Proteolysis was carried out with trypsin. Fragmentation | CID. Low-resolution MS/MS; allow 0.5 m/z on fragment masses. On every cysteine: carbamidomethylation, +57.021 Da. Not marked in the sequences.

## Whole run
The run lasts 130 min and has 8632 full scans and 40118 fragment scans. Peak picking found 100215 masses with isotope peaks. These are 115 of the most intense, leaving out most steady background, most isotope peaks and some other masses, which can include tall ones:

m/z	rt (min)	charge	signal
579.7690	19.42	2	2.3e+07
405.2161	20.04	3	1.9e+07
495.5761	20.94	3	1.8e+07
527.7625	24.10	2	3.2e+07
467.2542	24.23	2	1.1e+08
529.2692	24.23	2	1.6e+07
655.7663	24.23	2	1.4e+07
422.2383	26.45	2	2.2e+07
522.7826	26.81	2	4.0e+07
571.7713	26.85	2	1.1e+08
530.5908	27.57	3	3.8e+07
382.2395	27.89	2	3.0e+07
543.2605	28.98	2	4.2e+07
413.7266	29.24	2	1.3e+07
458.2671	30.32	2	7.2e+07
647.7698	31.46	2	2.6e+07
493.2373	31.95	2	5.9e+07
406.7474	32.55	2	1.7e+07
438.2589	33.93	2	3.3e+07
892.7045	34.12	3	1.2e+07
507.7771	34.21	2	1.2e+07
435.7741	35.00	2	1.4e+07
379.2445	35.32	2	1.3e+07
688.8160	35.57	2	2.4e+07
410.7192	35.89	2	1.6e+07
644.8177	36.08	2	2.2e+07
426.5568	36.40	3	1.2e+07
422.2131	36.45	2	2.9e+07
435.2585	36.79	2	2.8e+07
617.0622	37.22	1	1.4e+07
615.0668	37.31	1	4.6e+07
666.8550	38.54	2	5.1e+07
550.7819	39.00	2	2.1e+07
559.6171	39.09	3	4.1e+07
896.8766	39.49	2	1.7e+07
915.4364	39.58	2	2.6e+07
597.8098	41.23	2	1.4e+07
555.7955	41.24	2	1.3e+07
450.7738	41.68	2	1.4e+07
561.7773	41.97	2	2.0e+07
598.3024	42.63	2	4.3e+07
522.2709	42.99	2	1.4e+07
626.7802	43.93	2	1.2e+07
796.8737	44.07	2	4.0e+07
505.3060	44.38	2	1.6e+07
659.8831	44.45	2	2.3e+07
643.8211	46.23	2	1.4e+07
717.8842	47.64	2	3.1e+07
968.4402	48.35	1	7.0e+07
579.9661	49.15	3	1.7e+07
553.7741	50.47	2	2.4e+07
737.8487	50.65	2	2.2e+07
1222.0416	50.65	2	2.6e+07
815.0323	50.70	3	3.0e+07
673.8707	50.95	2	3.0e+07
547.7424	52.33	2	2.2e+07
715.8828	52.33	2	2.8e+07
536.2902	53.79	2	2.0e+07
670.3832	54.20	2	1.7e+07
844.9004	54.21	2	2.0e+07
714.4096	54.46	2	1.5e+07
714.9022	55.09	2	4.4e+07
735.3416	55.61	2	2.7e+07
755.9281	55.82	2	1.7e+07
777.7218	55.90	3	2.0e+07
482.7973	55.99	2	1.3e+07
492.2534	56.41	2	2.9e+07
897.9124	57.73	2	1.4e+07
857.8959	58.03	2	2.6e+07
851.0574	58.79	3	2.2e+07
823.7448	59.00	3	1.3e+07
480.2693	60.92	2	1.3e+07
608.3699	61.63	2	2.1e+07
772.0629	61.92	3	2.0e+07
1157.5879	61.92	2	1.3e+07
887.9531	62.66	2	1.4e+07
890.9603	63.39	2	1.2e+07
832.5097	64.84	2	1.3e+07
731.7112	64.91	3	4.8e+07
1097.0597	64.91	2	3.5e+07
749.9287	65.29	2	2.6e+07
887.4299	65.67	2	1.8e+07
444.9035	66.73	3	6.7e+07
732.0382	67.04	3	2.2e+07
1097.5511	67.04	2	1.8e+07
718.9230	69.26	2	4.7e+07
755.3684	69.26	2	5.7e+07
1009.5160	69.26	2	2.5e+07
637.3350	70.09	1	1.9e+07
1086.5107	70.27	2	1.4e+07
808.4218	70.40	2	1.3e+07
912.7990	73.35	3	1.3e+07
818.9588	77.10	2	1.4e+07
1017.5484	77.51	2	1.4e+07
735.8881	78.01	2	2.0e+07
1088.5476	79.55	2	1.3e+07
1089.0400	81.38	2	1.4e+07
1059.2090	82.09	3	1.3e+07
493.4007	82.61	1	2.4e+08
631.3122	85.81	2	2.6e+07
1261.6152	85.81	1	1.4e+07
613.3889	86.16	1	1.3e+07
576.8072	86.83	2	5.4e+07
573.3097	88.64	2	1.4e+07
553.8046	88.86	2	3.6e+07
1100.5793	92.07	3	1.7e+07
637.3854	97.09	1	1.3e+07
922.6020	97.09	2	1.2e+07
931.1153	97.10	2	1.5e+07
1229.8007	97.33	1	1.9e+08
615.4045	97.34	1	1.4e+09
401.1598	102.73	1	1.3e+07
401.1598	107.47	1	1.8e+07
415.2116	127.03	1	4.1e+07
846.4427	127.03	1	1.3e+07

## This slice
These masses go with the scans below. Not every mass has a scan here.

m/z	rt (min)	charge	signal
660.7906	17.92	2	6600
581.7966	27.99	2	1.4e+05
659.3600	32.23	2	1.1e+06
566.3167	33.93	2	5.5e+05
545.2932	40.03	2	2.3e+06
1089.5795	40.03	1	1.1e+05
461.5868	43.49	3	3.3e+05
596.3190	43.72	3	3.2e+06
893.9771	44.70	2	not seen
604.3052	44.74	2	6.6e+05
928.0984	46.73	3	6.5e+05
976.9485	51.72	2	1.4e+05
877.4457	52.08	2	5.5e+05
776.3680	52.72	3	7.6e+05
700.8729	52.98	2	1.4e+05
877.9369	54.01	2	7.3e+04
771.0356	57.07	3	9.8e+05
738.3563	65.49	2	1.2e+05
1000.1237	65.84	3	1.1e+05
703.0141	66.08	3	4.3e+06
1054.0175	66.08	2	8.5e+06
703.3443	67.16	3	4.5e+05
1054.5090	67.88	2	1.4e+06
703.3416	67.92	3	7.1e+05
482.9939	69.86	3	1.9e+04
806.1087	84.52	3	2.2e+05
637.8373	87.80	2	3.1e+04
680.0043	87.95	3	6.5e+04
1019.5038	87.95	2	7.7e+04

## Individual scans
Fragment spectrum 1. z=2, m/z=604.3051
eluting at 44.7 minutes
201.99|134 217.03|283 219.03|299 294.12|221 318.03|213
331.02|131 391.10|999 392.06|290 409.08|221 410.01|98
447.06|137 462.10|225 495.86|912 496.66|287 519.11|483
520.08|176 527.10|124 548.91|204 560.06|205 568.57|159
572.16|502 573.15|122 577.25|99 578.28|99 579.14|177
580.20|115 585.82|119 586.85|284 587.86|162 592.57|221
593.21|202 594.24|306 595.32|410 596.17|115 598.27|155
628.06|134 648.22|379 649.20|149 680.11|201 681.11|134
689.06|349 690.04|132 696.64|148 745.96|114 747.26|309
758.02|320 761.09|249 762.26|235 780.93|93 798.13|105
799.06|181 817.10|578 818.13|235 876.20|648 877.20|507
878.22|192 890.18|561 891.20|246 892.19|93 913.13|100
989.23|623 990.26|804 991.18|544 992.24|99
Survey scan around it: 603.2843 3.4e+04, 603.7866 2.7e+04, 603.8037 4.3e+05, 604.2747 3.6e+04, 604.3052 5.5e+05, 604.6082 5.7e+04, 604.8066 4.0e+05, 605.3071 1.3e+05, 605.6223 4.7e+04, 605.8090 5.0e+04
Peaks accounted for: b2+ (219.03), y2+ (294.12), b3+ (318.03), y3+ (391.10), y3+ iso1 (392.06), b4+ (447.06), y4+ (462.10), y5+ (519.11), y5+ iso1 (520.08), b5+ (560.06), y10++ (568.57), precursor-H2O++ (595.32), y6+ (648.22), y6+ iso1 (649.20), b6+ (689.06), b6+ iso1 (690.04), b7+ (745.96), y7+ (761.09), b8-H2O+ (799.06), b8+ (817.10), b8+ iso1 (818.13), y8+ (890.18), y8+ iso1 (891.20), y9+ (989.23)
Likeliest peptide: AM[Oxidation]VELEGAPFK
ID confidence: high

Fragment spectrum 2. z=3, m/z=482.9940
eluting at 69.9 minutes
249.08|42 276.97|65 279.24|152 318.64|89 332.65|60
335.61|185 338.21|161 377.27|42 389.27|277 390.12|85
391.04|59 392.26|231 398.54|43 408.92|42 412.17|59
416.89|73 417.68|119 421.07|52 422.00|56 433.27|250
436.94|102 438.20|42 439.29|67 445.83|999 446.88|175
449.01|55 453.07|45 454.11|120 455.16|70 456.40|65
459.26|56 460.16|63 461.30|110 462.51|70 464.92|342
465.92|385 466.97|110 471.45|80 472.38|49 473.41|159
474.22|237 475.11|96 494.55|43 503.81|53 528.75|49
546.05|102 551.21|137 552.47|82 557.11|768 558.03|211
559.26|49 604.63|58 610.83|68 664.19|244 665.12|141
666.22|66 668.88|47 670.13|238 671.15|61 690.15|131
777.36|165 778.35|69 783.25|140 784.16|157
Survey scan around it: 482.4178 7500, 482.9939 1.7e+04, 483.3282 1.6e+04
Peaks accounted for: b6++ (332.65), y6++ (335.61), b7++ (389.27), y7++ (392.26), b8++ (445.83), b4+ (454.11), y4+ (460.16), b5+ (551.21), y5+ (557.11), y5+ iso1 (558.03), b6+ (664.19), y6+ (670.13), y6+ iso1 (671.15), b7+ (777.36), b7+ iso1 (778.35), y7+ (783.25)
Likeliest peptide: KVILPIILPALEK
ID confidence: high

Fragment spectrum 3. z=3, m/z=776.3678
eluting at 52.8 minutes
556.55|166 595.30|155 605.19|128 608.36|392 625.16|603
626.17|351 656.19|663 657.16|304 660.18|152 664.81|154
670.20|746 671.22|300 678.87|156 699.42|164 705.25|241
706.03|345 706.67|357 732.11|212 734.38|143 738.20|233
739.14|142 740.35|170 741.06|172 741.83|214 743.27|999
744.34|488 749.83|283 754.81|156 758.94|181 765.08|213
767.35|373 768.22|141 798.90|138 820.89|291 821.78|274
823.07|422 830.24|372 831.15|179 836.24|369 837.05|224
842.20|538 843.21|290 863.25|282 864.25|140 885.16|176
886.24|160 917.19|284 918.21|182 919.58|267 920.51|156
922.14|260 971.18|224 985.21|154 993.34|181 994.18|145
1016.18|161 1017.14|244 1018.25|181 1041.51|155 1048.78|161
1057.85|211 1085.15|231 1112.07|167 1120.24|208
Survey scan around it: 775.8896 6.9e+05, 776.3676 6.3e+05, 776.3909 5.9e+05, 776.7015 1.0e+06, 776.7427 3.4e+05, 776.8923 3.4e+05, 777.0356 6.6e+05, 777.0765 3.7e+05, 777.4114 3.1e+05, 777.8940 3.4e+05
Peaks accounted for: b10++ (605.19), y11++ (608.36), y6+ (656.19), y6+ iso1 (657.16), b11++ (678.87), b12++ (743.27), y14++ (798.90), b14++ (836.24), y8+ (842.20), y8+ iso1 (843.21), b15++ (885.16)
Likeliest peptide: VNQM[Oxidation]IEDHEPFEGEPLLDAK
ID confidence: high

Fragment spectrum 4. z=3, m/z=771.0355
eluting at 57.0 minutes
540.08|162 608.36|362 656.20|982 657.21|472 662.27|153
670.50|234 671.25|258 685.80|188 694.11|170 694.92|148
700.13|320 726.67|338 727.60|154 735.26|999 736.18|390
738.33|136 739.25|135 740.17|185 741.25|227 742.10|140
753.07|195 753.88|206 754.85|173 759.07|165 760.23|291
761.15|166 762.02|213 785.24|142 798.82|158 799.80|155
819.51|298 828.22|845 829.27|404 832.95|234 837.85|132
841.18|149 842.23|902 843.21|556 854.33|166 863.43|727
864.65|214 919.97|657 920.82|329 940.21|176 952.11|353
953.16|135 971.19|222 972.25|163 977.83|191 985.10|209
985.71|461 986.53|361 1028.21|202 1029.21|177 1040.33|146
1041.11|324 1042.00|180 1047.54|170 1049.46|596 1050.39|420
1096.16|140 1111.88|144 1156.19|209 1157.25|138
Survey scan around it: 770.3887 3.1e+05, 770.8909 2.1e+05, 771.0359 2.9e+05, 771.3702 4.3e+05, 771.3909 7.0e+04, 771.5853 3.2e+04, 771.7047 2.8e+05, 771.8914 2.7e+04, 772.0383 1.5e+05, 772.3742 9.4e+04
Against scan 3, this peptide measures about 16.00 Da lighter. Shared peaks include scan 3's y6+, y8+, y11++ and y14++. Shifted by that mass, divided by the ion's charge: that scan's b12++ to 735.26, b14++ to 828.22.
Peaks accounted for: y11++ (608.36), y6+ (656.20), y6+ iso1 (657.21), y18+++ (700.13), b12++ (735.26), y14++ (798.82), b14++ (828.22), y8+ (842.23), y8+ iso1 (843.21), y15++ (863.43), y16++ (919.97), y17++ (985.71), b18++ (1047.54), y18++ (1049.46)
Likeliest peptide: VNQMIEDHEPFEGEPLLDAK
ID confidence: high

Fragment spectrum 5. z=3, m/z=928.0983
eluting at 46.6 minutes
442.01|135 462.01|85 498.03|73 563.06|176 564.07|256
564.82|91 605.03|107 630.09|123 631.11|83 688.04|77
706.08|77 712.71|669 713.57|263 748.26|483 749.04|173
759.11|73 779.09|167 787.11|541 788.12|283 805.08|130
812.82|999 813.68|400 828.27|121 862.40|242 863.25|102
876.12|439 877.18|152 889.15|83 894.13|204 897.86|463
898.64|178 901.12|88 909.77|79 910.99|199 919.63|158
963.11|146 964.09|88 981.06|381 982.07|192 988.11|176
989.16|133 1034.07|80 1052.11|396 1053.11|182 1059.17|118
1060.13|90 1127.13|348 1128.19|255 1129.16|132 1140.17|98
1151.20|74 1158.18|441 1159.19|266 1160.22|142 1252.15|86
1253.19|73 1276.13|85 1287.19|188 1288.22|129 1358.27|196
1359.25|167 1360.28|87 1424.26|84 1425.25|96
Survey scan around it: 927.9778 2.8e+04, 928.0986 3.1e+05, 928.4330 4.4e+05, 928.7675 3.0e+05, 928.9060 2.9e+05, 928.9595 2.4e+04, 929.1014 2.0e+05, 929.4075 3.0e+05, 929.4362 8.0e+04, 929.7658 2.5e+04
Peaks accounted for: b5+ or y15+++ (564.07), b15++ (812.82), y16++ (894.13), b17-H2O++ (910.99), b21++ (1127.13)
Likeliest peptide: N[Deamidated]SFITNCASPENDATSKSETPIELR
ID confidence: very low
Other contenders: NSFITN[Deamidated]CASPENDATSKSETPIELR - very low

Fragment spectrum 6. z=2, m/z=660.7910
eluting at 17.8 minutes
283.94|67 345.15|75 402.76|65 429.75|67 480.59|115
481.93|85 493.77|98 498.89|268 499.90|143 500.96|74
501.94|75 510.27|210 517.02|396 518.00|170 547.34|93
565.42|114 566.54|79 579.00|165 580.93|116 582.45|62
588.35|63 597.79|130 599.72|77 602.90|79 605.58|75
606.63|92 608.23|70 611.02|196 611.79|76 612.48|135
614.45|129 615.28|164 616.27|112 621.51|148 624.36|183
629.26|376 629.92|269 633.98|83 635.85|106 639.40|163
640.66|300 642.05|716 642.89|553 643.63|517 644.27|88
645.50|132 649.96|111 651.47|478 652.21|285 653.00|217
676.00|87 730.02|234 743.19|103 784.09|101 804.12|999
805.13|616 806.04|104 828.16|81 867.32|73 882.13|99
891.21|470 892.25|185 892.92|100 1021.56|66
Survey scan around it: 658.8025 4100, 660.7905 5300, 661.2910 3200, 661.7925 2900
Peaks accounted for: b3-H2O+ (283.94), y3+ (345.15), y8++ (402.76), b5-H2O+ (498.89), y10++ (510.27), b5+ (517.02), b5+ iso1 (518.00), y5+ (579.00), y6+ (649.96), precursor-H2O++ (651.47), y8+ (804.12), y8+ iso1 (805.13), y9+ (891.21), y9+ iso1 (892.25)
Likeliest peptide: DGEQSPGASM[Oxidation]TPK
ID confidence: high

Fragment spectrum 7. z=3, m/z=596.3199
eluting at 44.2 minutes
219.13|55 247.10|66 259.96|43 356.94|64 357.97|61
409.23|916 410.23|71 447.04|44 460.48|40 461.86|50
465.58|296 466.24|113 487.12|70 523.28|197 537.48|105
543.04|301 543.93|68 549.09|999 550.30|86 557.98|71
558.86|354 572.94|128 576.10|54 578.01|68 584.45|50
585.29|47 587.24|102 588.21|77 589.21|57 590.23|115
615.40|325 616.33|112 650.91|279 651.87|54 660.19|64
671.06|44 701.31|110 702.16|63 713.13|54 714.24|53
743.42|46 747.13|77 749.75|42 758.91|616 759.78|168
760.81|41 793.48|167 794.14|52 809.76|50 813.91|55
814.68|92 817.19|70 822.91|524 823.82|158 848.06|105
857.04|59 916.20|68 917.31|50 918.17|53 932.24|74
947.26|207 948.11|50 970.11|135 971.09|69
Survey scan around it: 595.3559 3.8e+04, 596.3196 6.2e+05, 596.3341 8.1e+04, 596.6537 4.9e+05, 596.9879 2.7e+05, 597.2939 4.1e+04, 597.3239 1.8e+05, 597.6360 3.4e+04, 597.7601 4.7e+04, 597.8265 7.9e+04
Peaks accounted for: y7++ (409.23), y8++ (465.58), b5+ (487.12), y9++ (523.28), y15+++ (549.09), y10++ (558.86), y16+++ (572.94), y11++ (615.40), y12++ (650.91), y13++ (701.31), y14++ (758.91), y15++ (822.91)
Likeliest peptide: AAQDTALADLPPTHPIR
ID confidence: high

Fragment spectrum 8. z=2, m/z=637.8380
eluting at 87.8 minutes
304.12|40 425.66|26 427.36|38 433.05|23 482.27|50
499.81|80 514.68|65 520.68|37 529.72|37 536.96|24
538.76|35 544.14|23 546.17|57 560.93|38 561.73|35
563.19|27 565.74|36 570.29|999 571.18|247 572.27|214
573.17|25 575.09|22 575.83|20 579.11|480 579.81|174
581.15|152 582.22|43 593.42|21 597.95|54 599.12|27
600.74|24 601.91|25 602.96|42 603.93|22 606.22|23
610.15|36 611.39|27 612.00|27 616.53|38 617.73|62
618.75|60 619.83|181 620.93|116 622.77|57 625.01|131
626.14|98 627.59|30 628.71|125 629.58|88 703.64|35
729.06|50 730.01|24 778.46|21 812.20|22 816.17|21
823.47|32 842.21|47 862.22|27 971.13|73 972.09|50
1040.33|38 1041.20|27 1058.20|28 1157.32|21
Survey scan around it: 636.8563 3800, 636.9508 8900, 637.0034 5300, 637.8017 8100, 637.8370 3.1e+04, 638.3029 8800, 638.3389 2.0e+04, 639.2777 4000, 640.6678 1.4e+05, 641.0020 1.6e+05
Peaks accounted for: y3+ (304.12), y4+ (433.05), y5+ (546.17), b6-NH3+ (581.15), b6-NH3+ iso1 (582.22), b6+ (597.95), b6+ iso1 (599.12), precursor-H2O++ (628.71), b7+ (729.06), b8+ (842.21), y8+ (862.22), b9+ (971.13), b9+ iso1 (972.09), b10-H2O+ (1040.33), b10+ (1058.20), b11+ (1157.32)
Likeliest peptide: EAVLNAMLESVV
ID confidence: high

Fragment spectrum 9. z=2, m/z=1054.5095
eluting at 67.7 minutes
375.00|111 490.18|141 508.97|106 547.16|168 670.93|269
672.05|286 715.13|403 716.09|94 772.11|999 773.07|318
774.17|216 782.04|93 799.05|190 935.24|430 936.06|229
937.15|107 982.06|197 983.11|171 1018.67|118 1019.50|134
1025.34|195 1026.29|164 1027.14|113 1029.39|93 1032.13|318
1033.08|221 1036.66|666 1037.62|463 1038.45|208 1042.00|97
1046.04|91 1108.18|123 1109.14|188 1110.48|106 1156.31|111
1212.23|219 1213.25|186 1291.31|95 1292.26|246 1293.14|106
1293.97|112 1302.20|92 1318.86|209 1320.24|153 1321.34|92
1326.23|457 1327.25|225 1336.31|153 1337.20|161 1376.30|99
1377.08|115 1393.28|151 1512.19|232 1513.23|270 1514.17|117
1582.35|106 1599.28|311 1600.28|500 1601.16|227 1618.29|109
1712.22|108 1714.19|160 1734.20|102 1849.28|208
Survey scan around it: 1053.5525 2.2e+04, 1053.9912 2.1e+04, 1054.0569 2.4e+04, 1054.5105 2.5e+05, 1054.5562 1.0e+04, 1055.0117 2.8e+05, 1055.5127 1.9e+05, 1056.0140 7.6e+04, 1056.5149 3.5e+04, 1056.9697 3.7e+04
Peaks accounted for: y3+ (375.00), y4+ (490.18), b5+ (508.97), y5+ (547.16), y7+ (715.13), y7+ iso1 (716.09), y8+ (772.11), y8+ iso1 (773.07), b7+ (782.04), y9+ (935.24), y9+ iso1 (936.06), y10-NH3+ (1032.13), y10-NH3+ iso1 (1033.08), precursor-NH3++ (1046.04), b10-NH3+ (1156.31), y11+ (1212.23), y11+ iso1 (1213.25), y12+ (1326.23), y12+ iso1 (1327.25), b11+ (1336.31), b11+ iso1 (1337.20), b12-NH3+ (1376.30), b12+ (1393.28), y13+ (1512.19), y13+ iso1 (1513.23), y14-NH3+ (1582.35), y14+ (1599.28)
Likeliest peptide: GPLQISWNYNYGPAGN[Deamidated]DIK
ID confidence: fairly high

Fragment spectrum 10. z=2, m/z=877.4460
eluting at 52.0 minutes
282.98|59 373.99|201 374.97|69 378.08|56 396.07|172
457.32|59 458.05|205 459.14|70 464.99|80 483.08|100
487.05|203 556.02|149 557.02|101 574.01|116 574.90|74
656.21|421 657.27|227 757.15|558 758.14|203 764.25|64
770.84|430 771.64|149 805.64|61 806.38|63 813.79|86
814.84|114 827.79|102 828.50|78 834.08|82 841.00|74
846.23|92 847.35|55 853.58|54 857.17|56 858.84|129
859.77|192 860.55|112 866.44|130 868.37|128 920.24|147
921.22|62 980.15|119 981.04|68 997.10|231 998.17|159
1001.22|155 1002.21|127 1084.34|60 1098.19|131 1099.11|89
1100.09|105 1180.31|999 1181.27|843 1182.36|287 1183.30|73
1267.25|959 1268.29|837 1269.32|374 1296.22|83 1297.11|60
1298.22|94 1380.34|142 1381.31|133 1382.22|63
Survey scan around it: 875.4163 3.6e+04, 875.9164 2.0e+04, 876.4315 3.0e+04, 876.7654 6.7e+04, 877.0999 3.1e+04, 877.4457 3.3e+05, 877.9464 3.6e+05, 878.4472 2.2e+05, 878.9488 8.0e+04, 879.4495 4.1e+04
Peaks accounted for: b3+ (373.99), b3+ iso1 (374.97), y4+ (458.05), y4+ iso1 (459.14), b4+ (487.05), b5-H2O+ (556.02), b5+ (574.01), y6+ (656.21), y6+ iso1 (657.27), y7+ (757.15), y7+ iso1 (758.14), y13++ (770.84), y14++ (827.79), b7+ (834.08), precursor-H2O++ (868.37), y8+ (920.24), y8+ iso1 (921.22), b8-NH3+ (980.15), b8-NH3+ iso1 (981.04), b8+ (997.10), b8+ iso1 (998.17), b9+ (1098.19), b9+ iso1 (1099.11), y10+ (1180.31), y10+ iso1 (1181.27), y11+ (1267.25), y11+ iso1 (1268.29), b11+ (1296.22), b11+ iso1 (1297.11), y12+ (1380.34), y12+ iso1 (1381.31)
Likeliest peptide: VNCISPYYTPTPLTK
ID confidence: high

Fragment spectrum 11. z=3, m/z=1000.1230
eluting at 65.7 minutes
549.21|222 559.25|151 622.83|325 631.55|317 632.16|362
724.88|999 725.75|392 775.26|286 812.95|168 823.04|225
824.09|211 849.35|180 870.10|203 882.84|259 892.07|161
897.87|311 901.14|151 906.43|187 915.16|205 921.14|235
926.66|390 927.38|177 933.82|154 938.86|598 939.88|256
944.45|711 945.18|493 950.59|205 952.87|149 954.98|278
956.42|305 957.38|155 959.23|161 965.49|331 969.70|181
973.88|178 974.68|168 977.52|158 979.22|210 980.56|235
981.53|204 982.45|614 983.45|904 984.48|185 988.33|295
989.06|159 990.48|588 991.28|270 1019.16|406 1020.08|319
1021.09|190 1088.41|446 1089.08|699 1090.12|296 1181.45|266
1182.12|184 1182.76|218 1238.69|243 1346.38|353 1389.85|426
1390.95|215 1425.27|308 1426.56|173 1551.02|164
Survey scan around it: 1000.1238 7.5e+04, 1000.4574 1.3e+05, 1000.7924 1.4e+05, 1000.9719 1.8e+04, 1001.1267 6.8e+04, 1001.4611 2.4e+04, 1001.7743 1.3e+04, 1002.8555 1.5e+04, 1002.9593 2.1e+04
Peaks accounted for: b11++ (632.16), b12++ (724.88), b13++ (775.26), b15++ (882.84), b24+++ (897.87), b16++ (926.66), b26+++ (950.59), b17++ (954.98), b18++ (990.48), y9+ (1019.16), y9+ iso1 (1020.08), b20++ (1088.41), b21++ (1181.45), b22++ (1238.69), b24++ (1346.38), b25++ (1389.85), b26++ (1425.27)
Likeliest peptide: HRPSSSFNTTFWTTNSGAPVWNNTSAM
ID confidence: high

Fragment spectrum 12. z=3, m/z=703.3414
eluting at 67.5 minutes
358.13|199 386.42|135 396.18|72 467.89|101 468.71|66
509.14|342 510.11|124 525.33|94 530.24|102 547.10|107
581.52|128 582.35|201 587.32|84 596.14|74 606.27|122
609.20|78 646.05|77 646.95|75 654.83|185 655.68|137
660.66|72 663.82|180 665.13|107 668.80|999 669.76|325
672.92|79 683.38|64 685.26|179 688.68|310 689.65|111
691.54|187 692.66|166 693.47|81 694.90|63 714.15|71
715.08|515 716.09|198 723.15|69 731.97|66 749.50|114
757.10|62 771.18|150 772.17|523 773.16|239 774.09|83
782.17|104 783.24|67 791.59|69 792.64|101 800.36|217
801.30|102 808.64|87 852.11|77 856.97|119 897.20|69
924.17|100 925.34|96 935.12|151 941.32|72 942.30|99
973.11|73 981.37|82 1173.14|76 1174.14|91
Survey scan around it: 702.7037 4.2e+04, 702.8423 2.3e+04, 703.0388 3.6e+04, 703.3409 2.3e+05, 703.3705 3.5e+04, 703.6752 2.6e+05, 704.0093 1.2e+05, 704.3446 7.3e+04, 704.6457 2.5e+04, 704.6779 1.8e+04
Same neutral mass as scan 9, in a different charge state and at about the same time. Shared peaks include that scan's b5+, b7+, y5+, y7+, y8+ and y9+.
Peaks accounted for: y7++ or y3-NH3+ (358.13), b4+ (396.18), y9++ (467.89), b5+ (509.14), b5+ iso1 (510.11), y10++ (525.33), b9++ (530.24), y5+ (547.10), b10++ (587.32), b6+ (596.14), y12++ (663.82), b11++ (668.80), y7+ (715.08), y7+ iso1 (716.09), y8+ (772.17), y8+ iso1 (773.16), b7+ (782.17), b7+ iso1 (783.24), y14++ (800.36), y15++ (856.97), y9+ (935.12), b18++ (981.37)
Likeliest peptide: GPLQISWNYNYGPAGN[Deamidated]DIK
ID confidence: fairly high

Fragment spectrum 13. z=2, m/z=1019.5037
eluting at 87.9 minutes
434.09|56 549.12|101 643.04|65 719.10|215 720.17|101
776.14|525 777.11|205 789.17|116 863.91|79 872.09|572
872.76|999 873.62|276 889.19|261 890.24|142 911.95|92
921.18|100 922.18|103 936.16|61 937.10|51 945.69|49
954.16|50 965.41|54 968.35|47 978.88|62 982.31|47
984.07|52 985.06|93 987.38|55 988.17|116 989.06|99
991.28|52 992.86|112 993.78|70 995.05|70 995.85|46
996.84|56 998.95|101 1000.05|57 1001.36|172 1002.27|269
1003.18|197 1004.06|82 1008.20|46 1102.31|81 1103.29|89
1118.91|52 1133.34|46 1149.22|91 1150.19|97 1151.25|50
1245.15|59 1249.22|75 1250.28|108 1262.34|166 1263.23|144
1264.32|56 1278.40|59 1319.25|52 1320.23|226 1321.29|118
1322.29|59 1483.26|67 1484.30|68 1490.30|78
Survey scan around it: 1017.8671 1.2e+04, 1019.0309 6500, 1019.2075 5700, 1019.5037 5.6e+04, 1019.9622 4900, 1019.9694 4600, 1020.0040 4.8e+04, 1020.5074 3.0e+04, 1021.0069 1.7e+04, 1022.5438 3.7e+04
Peaks accounted for: y4+ (434.09), y5+ (549.12), y7+ (719.10), y7+ iso1 (720.17), y8+ (776.14), y8+ iso1 (777.11), b6+ (789.17), y16++ (872.76), y9+ (889.19), y9+ iso1 (890.24), b7+ (936.16), y17++ (945.69), y10+ (988.17), y11+ (1102.31), b9+ (1149.22), b10+ (1262.34), b10+ iso1 (1263.23)
Likeliest peptide: FFPYYAFNVLGGLDTEGK
ID confidence: high

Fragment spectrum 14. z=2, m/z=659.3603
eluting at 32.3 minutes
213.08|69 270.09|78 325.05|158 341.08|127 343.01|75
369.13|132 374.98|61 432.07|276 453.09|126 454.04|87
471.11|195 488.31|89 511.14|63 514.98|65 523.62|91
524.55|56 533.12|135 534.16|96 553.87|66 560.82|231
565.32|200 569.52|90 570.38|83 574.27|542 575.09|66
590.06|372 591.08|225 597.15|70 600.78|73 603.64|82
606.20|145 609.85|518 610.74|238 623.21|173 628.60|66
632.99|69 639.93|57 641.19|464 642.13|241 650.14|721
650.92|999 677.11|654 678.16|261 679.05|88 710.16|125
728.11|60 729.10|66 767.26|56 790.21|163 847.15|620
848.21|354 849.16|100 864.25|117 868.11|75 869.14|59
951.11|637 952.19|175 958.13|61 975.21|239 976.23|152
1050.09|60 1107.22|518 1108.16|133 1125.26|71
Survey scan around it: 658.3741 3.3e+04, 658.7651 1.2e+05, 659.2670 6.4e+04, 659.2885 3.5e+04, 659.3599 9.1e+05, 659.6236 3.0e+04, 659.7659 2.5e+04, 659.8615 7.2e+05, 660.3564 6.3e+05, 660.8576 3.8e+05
Peaks accounted for: y2-H2O+ (270.09), b4-H2O+ (325.05), b4+ (343.01), y3+ (374.98), y4+ (432.07), b5-H2O+ (453.09), b5+ (471.11), y10++ (488.31), b6-NH3+ (511.14), y11++ (523.62), y5+ (533.12), y12++ (574.27), y6+ (590.06), y13-H2O++ (600.78), y13++ (609.85), b7-H2O+ (623.21), b7+ (641.19), b7+ iso1 (642.13), precursor-H2O++ (650.14), y7+ (677.11), y7+ iso1 (678.16), b8-H2O+ (710.16), b8+ (728.11), b9-H2O+ (767.26), y8+ (790.21), y9+ (847.15), y9+ iso1 (848.21), b10-H2O+ (868.11), y10+ (975.21), y10+ iso1 (976.23), b13-H2O+ (1125.26)
Likeliest peptide: VATAQGLSGTGSLR
ID confidence: high

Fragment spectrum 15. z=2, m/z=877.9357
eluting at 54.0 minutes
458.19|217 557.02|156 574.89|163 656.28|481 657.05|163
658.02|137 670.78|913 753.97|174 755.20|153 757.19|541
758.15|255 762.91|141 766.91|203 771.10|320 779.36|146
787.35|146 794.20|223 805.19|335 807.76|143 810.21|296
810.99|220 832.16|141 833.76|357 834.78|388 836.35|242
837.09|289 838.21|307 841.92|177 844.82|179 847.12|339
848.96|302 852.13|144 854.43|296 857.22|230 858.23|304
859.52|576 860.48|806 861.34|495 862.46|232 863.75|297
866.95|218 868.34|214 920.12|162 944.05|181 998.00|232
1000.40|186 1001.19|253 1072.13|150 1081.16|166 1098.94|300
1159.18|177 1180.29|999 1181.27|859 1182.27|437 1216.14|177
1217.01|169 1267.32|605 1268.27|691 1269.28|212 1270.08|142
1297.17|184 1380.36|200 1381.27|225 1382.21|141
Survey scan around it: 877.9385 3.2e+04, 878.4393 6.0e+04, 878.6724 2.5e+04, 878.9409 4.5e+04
Compared with scan 10, the neutral mass is about 0.98 Da heavier. The peaks in common include that scan's y4+, y6+, y7+, y8+, y10+, y11+, y12+ and y13++.
Peaks accounted for: y4+ (458.19), b5-H2O+ (557.02), b5+ (574.89), y6+ (656.28), y7+ (757.19), y7+ iso1 (758.15), y13++ (771.10), y8+ (920.12), b8+ (998.00), b9-H2O+ (1081.16), y10+ (1180.29), y10+ iso1 (1181.27), y11+ (1267.32), b11+ (1297.17), y12+ (1380.36)
Likeliest peptide: VN[Deamidated]CISPYYTPTPLTK
ID confidence: fairly high

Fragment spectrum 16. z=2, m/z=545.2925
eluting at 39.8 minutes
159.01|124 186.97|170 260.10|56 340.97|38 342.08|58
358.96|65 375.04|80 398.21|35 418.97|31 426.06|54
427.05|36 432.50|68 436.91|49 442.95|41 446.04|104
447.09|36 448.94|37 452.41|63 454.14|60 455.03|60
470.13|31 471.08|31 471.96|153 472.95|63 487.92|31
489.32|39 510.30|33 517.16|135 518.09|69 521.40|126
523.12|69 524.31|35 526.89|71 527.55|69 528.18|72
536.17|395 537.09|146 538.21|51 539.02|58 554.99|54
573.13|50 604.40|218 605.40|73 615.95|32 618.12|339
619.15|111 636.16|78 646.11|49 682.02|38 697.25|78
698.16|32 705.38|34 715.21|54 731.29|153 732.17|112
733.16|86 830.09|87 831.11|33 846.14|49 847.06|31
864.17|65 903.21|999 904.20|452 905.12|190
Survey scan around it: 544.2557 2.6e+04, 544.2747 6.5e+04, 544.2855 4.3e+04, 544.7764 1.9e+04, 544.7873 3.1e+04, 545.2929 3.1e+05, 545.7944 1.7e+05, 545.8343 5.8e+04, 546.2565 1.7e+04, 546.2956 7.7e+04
Peaks accounted for: a2+ (159.01), b2+ (186.97), y2+ (260.10), b4-H2O+ (340.97), b4+ (358.96), y3+ (375.04), y4+ (446.04), y4+ iso1 (447.09), b5-H2O+ (454.14), b5+ (471.96), b5+ iso1 (472.95), y5+ (517.16), precursor-H2O++ (536.17), b6-H2O+ (554.99), b6+ (573.13), y6+ (618.12), y6+ iso1 (619.15), b8-H2O+ (697.25), b8-H2O+ iso1 (698.16), b8+ (715.21), y7+ (731.29), b9+ (830.09), b9+ iso1 (831.11), y8+ (846.14), y8+ iso1 (847.06), y9+ (903.21), y9+ iso1 (904.20)
Likeliest peptide: SVGDLTAADLK
ID confidence: high

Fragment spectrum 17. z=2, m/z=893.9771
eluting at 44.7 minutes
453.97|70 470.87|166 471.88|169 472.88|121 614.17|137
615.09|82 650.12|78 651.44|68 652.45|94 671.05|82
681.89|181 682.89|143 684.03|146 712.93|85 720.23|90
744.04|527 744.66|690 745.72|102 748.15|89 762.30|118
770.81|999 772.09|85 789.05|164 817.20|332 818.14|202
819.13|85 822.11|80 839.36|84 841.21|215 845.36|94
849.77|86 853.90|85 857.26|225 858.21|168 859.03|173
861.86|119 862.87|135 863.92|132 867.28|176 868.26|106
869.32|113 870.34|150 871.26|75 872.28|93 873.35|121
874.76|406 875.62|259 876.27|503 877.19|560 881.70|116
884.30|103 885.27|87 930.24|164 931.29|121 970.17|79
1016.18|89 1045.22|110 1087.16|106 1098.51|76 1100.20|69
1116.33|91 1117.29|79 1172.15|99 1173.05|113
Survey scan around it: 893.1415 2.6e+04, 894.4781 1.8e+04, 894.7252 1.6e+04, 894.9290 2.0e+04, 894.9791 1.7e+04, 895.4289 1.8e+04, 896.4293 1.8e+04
Peaks accounted for: b7+ (671.05), y6+ (720.23), y7+ (817.20), y7+ iso1 (818.14), b9+ (857.26), y8+ (930.24), y8+ iso1 (931.29), b10+ (970.17), y9+ (1045.22), y10-H2O+ (1098.51), y10+ (1116.33), y10+ iso1 (1117.29)
Likeliest peptide: AAQDTALADLPPTHPIR
ID confidence: fairly high

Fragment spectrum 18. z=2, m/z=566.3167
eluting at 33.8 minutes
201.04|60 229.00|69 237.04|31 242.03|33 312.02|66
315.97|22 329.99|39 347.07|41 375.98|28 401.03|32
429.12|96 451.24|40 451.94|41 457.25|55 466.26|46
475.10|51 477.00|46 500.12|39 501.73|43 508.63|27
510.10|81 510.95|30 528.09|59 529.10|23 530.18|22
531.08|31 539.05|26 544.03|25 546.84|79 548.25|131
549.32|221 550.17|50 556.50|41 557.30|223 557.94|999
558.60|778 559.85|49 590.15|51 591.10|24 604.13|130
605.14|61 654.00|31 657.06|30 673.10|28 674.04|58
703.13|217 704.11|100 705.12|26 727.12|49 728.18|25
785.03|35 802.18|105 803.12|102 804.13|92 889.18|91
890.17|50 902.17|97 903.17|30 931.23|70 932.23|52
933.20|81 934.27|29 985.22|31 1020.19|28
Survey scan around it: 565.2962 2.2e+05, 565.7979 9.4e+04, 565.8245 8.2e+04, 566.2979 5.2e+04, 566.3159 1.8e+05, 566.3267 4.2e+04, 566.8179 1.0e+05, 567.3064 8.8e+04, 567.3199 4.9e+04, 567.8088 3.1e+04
Peaks accounted for: b2+ (201.04), y2-H2O+ (242.03), b3-H2O+ (312.02), y3+ (347.07), a4+ (401.03), b4+ (429.12), y4+ (475.10), b5-H2O+ (510.10), b5-H2O+ iso1 (510.95), b5+ (528.09), b5+ iso1 (529.10), precursor-H2O++ (557.30), precursor-NH3++ (557.94), y5+ (604.13), y5+ iso1 (605.14), b6+ (657.06), y6+ (703.13), y6+ iso1 (704.11), y7+ (802.18), y8+ (931.23), y8+ iso1 (932.23), b9+ (985.22)
Likeliest peptide: LSEVVEQSIK
ID confidence: high

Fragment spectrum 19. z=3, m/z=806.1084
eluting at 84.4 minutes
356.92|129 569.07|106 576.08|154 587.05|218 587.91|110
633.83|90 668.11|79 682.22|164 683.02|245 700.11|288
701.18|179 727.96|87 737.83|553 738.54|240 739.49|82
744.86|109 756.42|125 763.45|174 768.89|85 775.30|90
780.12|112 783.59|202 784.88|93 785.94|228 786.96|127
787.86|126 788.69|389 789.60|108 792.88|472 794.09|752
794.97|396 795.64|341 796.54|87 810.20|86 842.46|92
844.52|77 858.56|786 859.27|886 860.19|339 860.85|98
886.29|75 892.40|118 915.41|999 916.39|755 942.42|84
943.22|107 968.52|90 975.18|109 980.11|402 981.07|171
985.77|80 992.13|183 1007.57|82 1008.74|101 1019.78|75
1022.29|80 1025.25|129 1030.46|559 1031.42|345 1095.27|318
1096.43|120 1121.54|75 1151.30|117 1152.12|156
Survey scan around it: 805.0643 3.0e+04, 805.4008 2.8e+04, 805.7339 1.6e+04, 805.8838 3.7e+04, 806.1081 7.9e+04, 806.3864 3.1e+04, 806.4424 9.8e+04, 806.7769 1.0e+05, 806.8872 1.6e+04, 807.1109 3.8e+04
Peaks accounted for: y5+ (668.11), b12++ or b6-H2O+ (682.22), y13++ (737.83), b14++ (775.30), y15++ (859.27), y16++ (915.41), b8+ (942.42), y17++ (980.11), y18++ (1030.46), y19++ (1095.27), b20++ (1121.54), y20++ (1152.12)
Likeliest peptide: LNETEIIEPLIPSVLSNLEHR
ID confidence: high

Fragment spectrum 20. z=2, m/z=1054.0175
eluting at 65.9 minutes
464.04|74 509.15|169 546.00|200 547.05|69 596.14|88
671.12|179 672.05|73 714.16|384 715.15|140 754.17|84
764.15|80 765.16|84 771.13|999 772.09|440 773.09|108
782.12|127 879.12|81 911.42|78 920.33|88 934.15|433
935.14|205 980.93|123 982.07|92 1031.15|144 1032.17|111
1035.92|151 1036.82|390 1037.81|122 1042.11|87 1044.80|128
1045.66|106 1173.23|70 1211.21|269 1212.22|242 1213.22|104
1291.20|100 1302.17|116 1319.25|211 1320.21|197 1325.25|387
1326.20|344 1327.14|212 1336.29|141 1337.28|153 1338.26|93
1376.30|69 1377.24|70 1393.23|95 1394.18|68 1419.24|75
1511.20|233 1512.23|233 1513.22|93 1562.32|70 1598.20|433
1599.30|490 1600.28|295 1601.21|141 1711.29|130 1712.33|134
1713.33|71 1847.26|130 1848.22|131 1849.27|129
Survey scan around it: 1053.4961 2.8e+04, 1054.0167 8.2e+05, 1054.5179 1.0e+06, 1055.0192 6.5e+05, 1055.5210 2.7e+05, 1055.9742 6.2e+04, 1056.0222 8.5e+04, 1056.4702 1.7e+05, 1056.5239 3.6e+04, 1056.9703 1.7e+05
Relative to scan 12, the neutral mass is about 0.98 Da lighter. Recurring here: scan 12's b5+, b6+ and b7+.
Peaks accounted for: b5+ (509.15), y5+ (546.00), y5+ iso1 (547.05), b6+ (596.14), y7+ (714.16), y7+ iso1 (715.15), a7+ or y8-NH3+ (754.17), b7-H2O+ (764.15), b7-NH3+ (765.16), y8+ (771.13), y8+ iso1 (772.09), b7+ (782.12), b8-NH3+ (879.12), y16-H2O++ (911.42), y16++ (920.33), y9+ (934.15), y9+ iso1 (935.14), y10-NH3+ or a9+ (1031.15), b9-NH3+ (1042.11), precursor-H2O++ (1044.80), b10+ (1173.23), y11+ (1211.21), y11+ iso1 (1212.22), b11-NH3+ (1319.25), b11-NH3+ iso1 (1320.21), y12+ (1325.25), y12+ iso1 (1326.20), b11+ (1336.29), b12-NH3+ (1376.30), b12-NH3+ iso1 (1377.24), b12+ (1393.23), b12+ iso1 (1394.18), y13+ (1511.20), y13+ iso1 (1512.23)
Likeliest peptide: GPLQISWNYNYGPAGNDIK
ID confidence: high

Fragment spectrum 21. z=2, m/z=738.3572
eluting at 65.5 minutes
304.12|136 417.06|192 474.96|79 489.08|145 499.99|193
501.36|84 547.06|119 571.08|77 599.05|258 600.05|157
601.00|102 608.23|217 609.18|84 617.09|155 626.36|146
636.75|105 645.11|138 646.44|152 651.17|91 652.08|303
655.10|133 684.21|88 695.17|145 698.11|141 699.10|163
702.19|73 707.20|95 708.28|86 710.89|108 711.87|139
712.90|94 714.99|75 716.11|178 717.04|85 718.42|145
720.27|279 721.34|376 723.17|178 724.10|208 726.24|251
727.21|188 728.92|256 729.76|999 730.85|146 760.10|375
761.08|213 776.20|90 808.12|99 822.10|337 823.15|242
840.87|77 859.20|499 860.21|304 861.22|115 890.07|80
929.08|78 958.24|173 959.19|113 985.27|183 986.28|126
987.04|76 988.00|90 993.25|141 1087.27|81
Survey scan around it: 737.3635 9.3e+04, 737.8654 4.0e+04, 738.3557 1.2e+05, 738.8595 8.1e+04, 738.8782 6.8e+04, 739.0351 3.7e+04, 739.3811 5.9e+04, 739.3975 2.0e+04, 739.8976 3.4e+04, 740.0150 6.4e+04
Peaks accounted for: y3+ (417.06), b4-H2O+ (499.99), b5-H2O+ (599.05), y10++ (608.23), b5+ (617.09), y5+ (645.11), b6-H2O+ (698.11), b6-NH3+ (699.10), b6+ (716.11), b6+ iso1 (717.04), y6+ (760.10), y6+ iso1 (761.08), y7+ (859.20), y7+ iso1 (860.21), b8-NH3+ (929.08), y8+ (958.24), y8+ iso1 (959.19), y9+ (1087.27)
Likeliest peptide: EMQEVVDDILER
ID confidence: high

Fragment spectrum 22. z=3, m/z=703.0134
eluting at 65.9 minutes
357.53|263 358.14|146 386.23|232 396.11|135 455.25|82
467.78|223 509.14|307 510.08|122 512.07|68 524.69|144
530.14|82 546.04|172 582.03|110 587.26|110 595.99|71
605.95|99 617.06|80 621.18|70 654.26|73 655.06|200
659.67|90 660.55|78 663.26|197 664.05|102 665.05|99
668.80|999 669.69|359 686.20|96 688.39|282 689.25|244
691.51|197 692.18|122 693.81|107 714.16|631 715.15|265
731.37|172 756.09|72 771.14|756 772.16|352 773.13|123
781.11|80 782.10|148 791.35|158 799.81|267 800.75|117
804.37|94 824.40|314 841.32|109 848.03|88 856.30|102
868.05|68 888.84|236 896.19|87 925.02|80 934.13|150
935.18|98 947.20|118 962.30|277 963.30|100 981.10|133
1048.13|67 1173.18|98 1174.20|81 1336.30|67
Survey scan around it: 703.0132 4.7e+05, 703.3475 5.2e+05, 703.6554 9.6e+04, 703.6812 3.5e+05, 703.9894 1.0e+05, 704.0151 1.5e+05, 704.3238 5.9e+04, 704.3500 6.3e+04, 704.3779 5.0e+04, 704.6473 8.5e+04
Same neutral mass as scan 20, at another charge and at about the same time. Recurring here: that scan's b5+, b6+, b7+, b11+, y5+, y7+, y8+ and y9+.
Peaks accounted for: y7++ (357.53), y8++ (386.23), b4+ (396.11), y9++ (467.78), b5+ (509.14), b5+ iso1 (510.08), y10++ (524.69), b9++ (530.14), y5+ (546.04), b10++ (587.26), b6+ (595.99), y11++ (605.95), y6+ (617.06), y12-H2O++ (654.26), b11-H2O++ (659.67), y12++ (663.26), b11++ (668.80), y7+ (714.16), y7+ iso1 (715.15), y13++ (756.09), y8+ (771.14), y8+ iso1 (772.16), b14++ (781.11), b7+ (782.10), y14++ (799.81), y15++ (856.30), b8+ (896.19), y9+ (934.13), y9+ iso1 (935.18), b11+ (1336.30)
Likeliest peptide: GPLQISWNYNYGPAGNDIK
ID confidence: high

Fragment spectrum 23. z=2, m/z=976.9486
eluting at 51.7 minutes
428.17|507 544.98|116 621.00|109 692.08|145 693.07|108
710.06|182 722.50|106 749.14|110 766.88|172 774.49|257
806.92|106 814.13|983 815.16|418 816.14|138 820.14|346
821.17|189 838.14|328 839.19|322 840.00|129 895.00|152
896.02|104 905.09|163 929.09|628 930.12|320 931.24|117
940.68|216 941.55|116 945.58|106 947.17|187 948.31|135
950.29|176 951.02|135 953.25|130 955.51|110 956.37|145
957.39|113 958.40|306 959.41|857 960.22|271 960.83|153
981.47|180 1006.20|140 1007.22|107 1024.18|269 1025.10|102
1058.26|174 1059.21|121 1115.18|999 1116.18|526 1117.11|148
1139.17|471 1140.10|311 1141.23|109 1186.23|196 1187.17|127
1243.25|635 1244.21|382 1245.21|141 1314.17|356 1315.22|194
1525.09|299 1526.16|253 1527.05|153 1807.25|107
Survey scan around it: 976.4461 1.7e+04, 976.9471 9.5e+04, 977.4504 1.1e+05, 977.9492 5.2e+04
Peaks accounted for: y4+ (428.17), b6-H2O+ (621.00), b7-H2O+ (692.08), b7+ (710.06), y15++ (722.50), b8-H2O+ (749.14), y8+ (814.13), y8+ iso1 (815.16), b9-H2O+ (820.14), b9-H2O+ iso1 (821.17), b9+ (838.14), b10+ (895.00), b10+ iso1 (896.02), y9+ (929.09), y9+ iso1 (930.12), b11-H2O+ (1006.20), b11-H2O+ iso1 (1007.22), b11+ (1024.18), b11+ iso1 (1025.10), y10+ (1058.26), y10+ iso1 (1059.21), y11+ (1115.18), y11+ iso1 (1116.18), b12+ (1139.17), b12+ iso1 (1140.10), y12+ (1186.23), y12+ iso1 (1187.17), y13+ (1243.25), y13+ iso1 (1244.21), y14+ (1314.17), y14+ iso1 (1315.22)
Likeliest peptide: GFAFSEAGAGEDPSSDPAIK
ID confidence: high

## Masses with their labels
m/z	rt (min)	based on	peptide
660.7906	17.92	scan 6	DGEQSPGASM[Oxidation]TPK
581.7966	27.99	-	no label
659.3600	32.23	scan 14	VATAQGLSGTGSLR
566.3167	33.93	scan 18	LSEVVEQSIK
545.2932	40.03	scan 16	SVGDLTAADLK
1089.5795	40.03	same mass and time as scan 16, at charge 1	SVGDLTAADLK
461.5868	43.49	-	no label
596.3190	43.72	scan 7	AAQDTALADLPPTHPIR
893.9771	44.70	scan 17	AAQDTALADLPPTHPIR
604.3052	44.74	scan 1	AM[Oxidation]VELEGAPFK
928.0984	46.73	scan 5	N[Deamidated]SFITNCASPENDATSKSETPIELR (only a guess)
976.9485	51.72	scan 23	GFAFSEAGAGEDPSSDPAIK
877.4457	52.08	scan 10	VNCISPYYTPTPLTK
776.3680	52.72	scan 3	VNQM[Oxidation]IEDHEPFEGEPLLDAK
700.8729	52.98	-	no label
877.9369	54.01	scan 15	VN[Deamidated]CISPYYTPTPLTK
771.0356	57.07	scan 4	VNQMIEDHEPFEGEPLLDAK
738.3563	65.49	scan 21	EMQEVVDDILER
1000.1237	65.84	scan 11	HRPSSSFNTTFWTTNSGAPVWNNTSAM
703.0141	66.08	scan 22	GPLQISWNYNYGPAGNDIK
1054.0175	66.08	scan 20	GPLQISWNYNYGPAGNDIK
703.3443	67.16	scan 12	GPLQISWNYNYGPAGN[Deamidated]DIK
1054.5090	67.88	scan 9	GPLQISWNYNYGPAGN[Deamidated]DIK
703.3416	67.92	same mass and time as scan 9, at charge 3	GPLQISWNYNYGPAGN[Deamidated]DIK
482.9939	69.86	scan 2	KVILPIILPALEK
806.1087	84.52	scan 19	LNETEIIEPLIPSVLSNLEHR
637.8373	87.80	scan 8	EAVLNAMLESVV
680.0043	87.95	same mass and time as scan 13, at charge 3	FFPYYAFNVLGGLDTEGK
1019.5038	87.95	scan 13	FFPYYAFNVLGGLDTEGK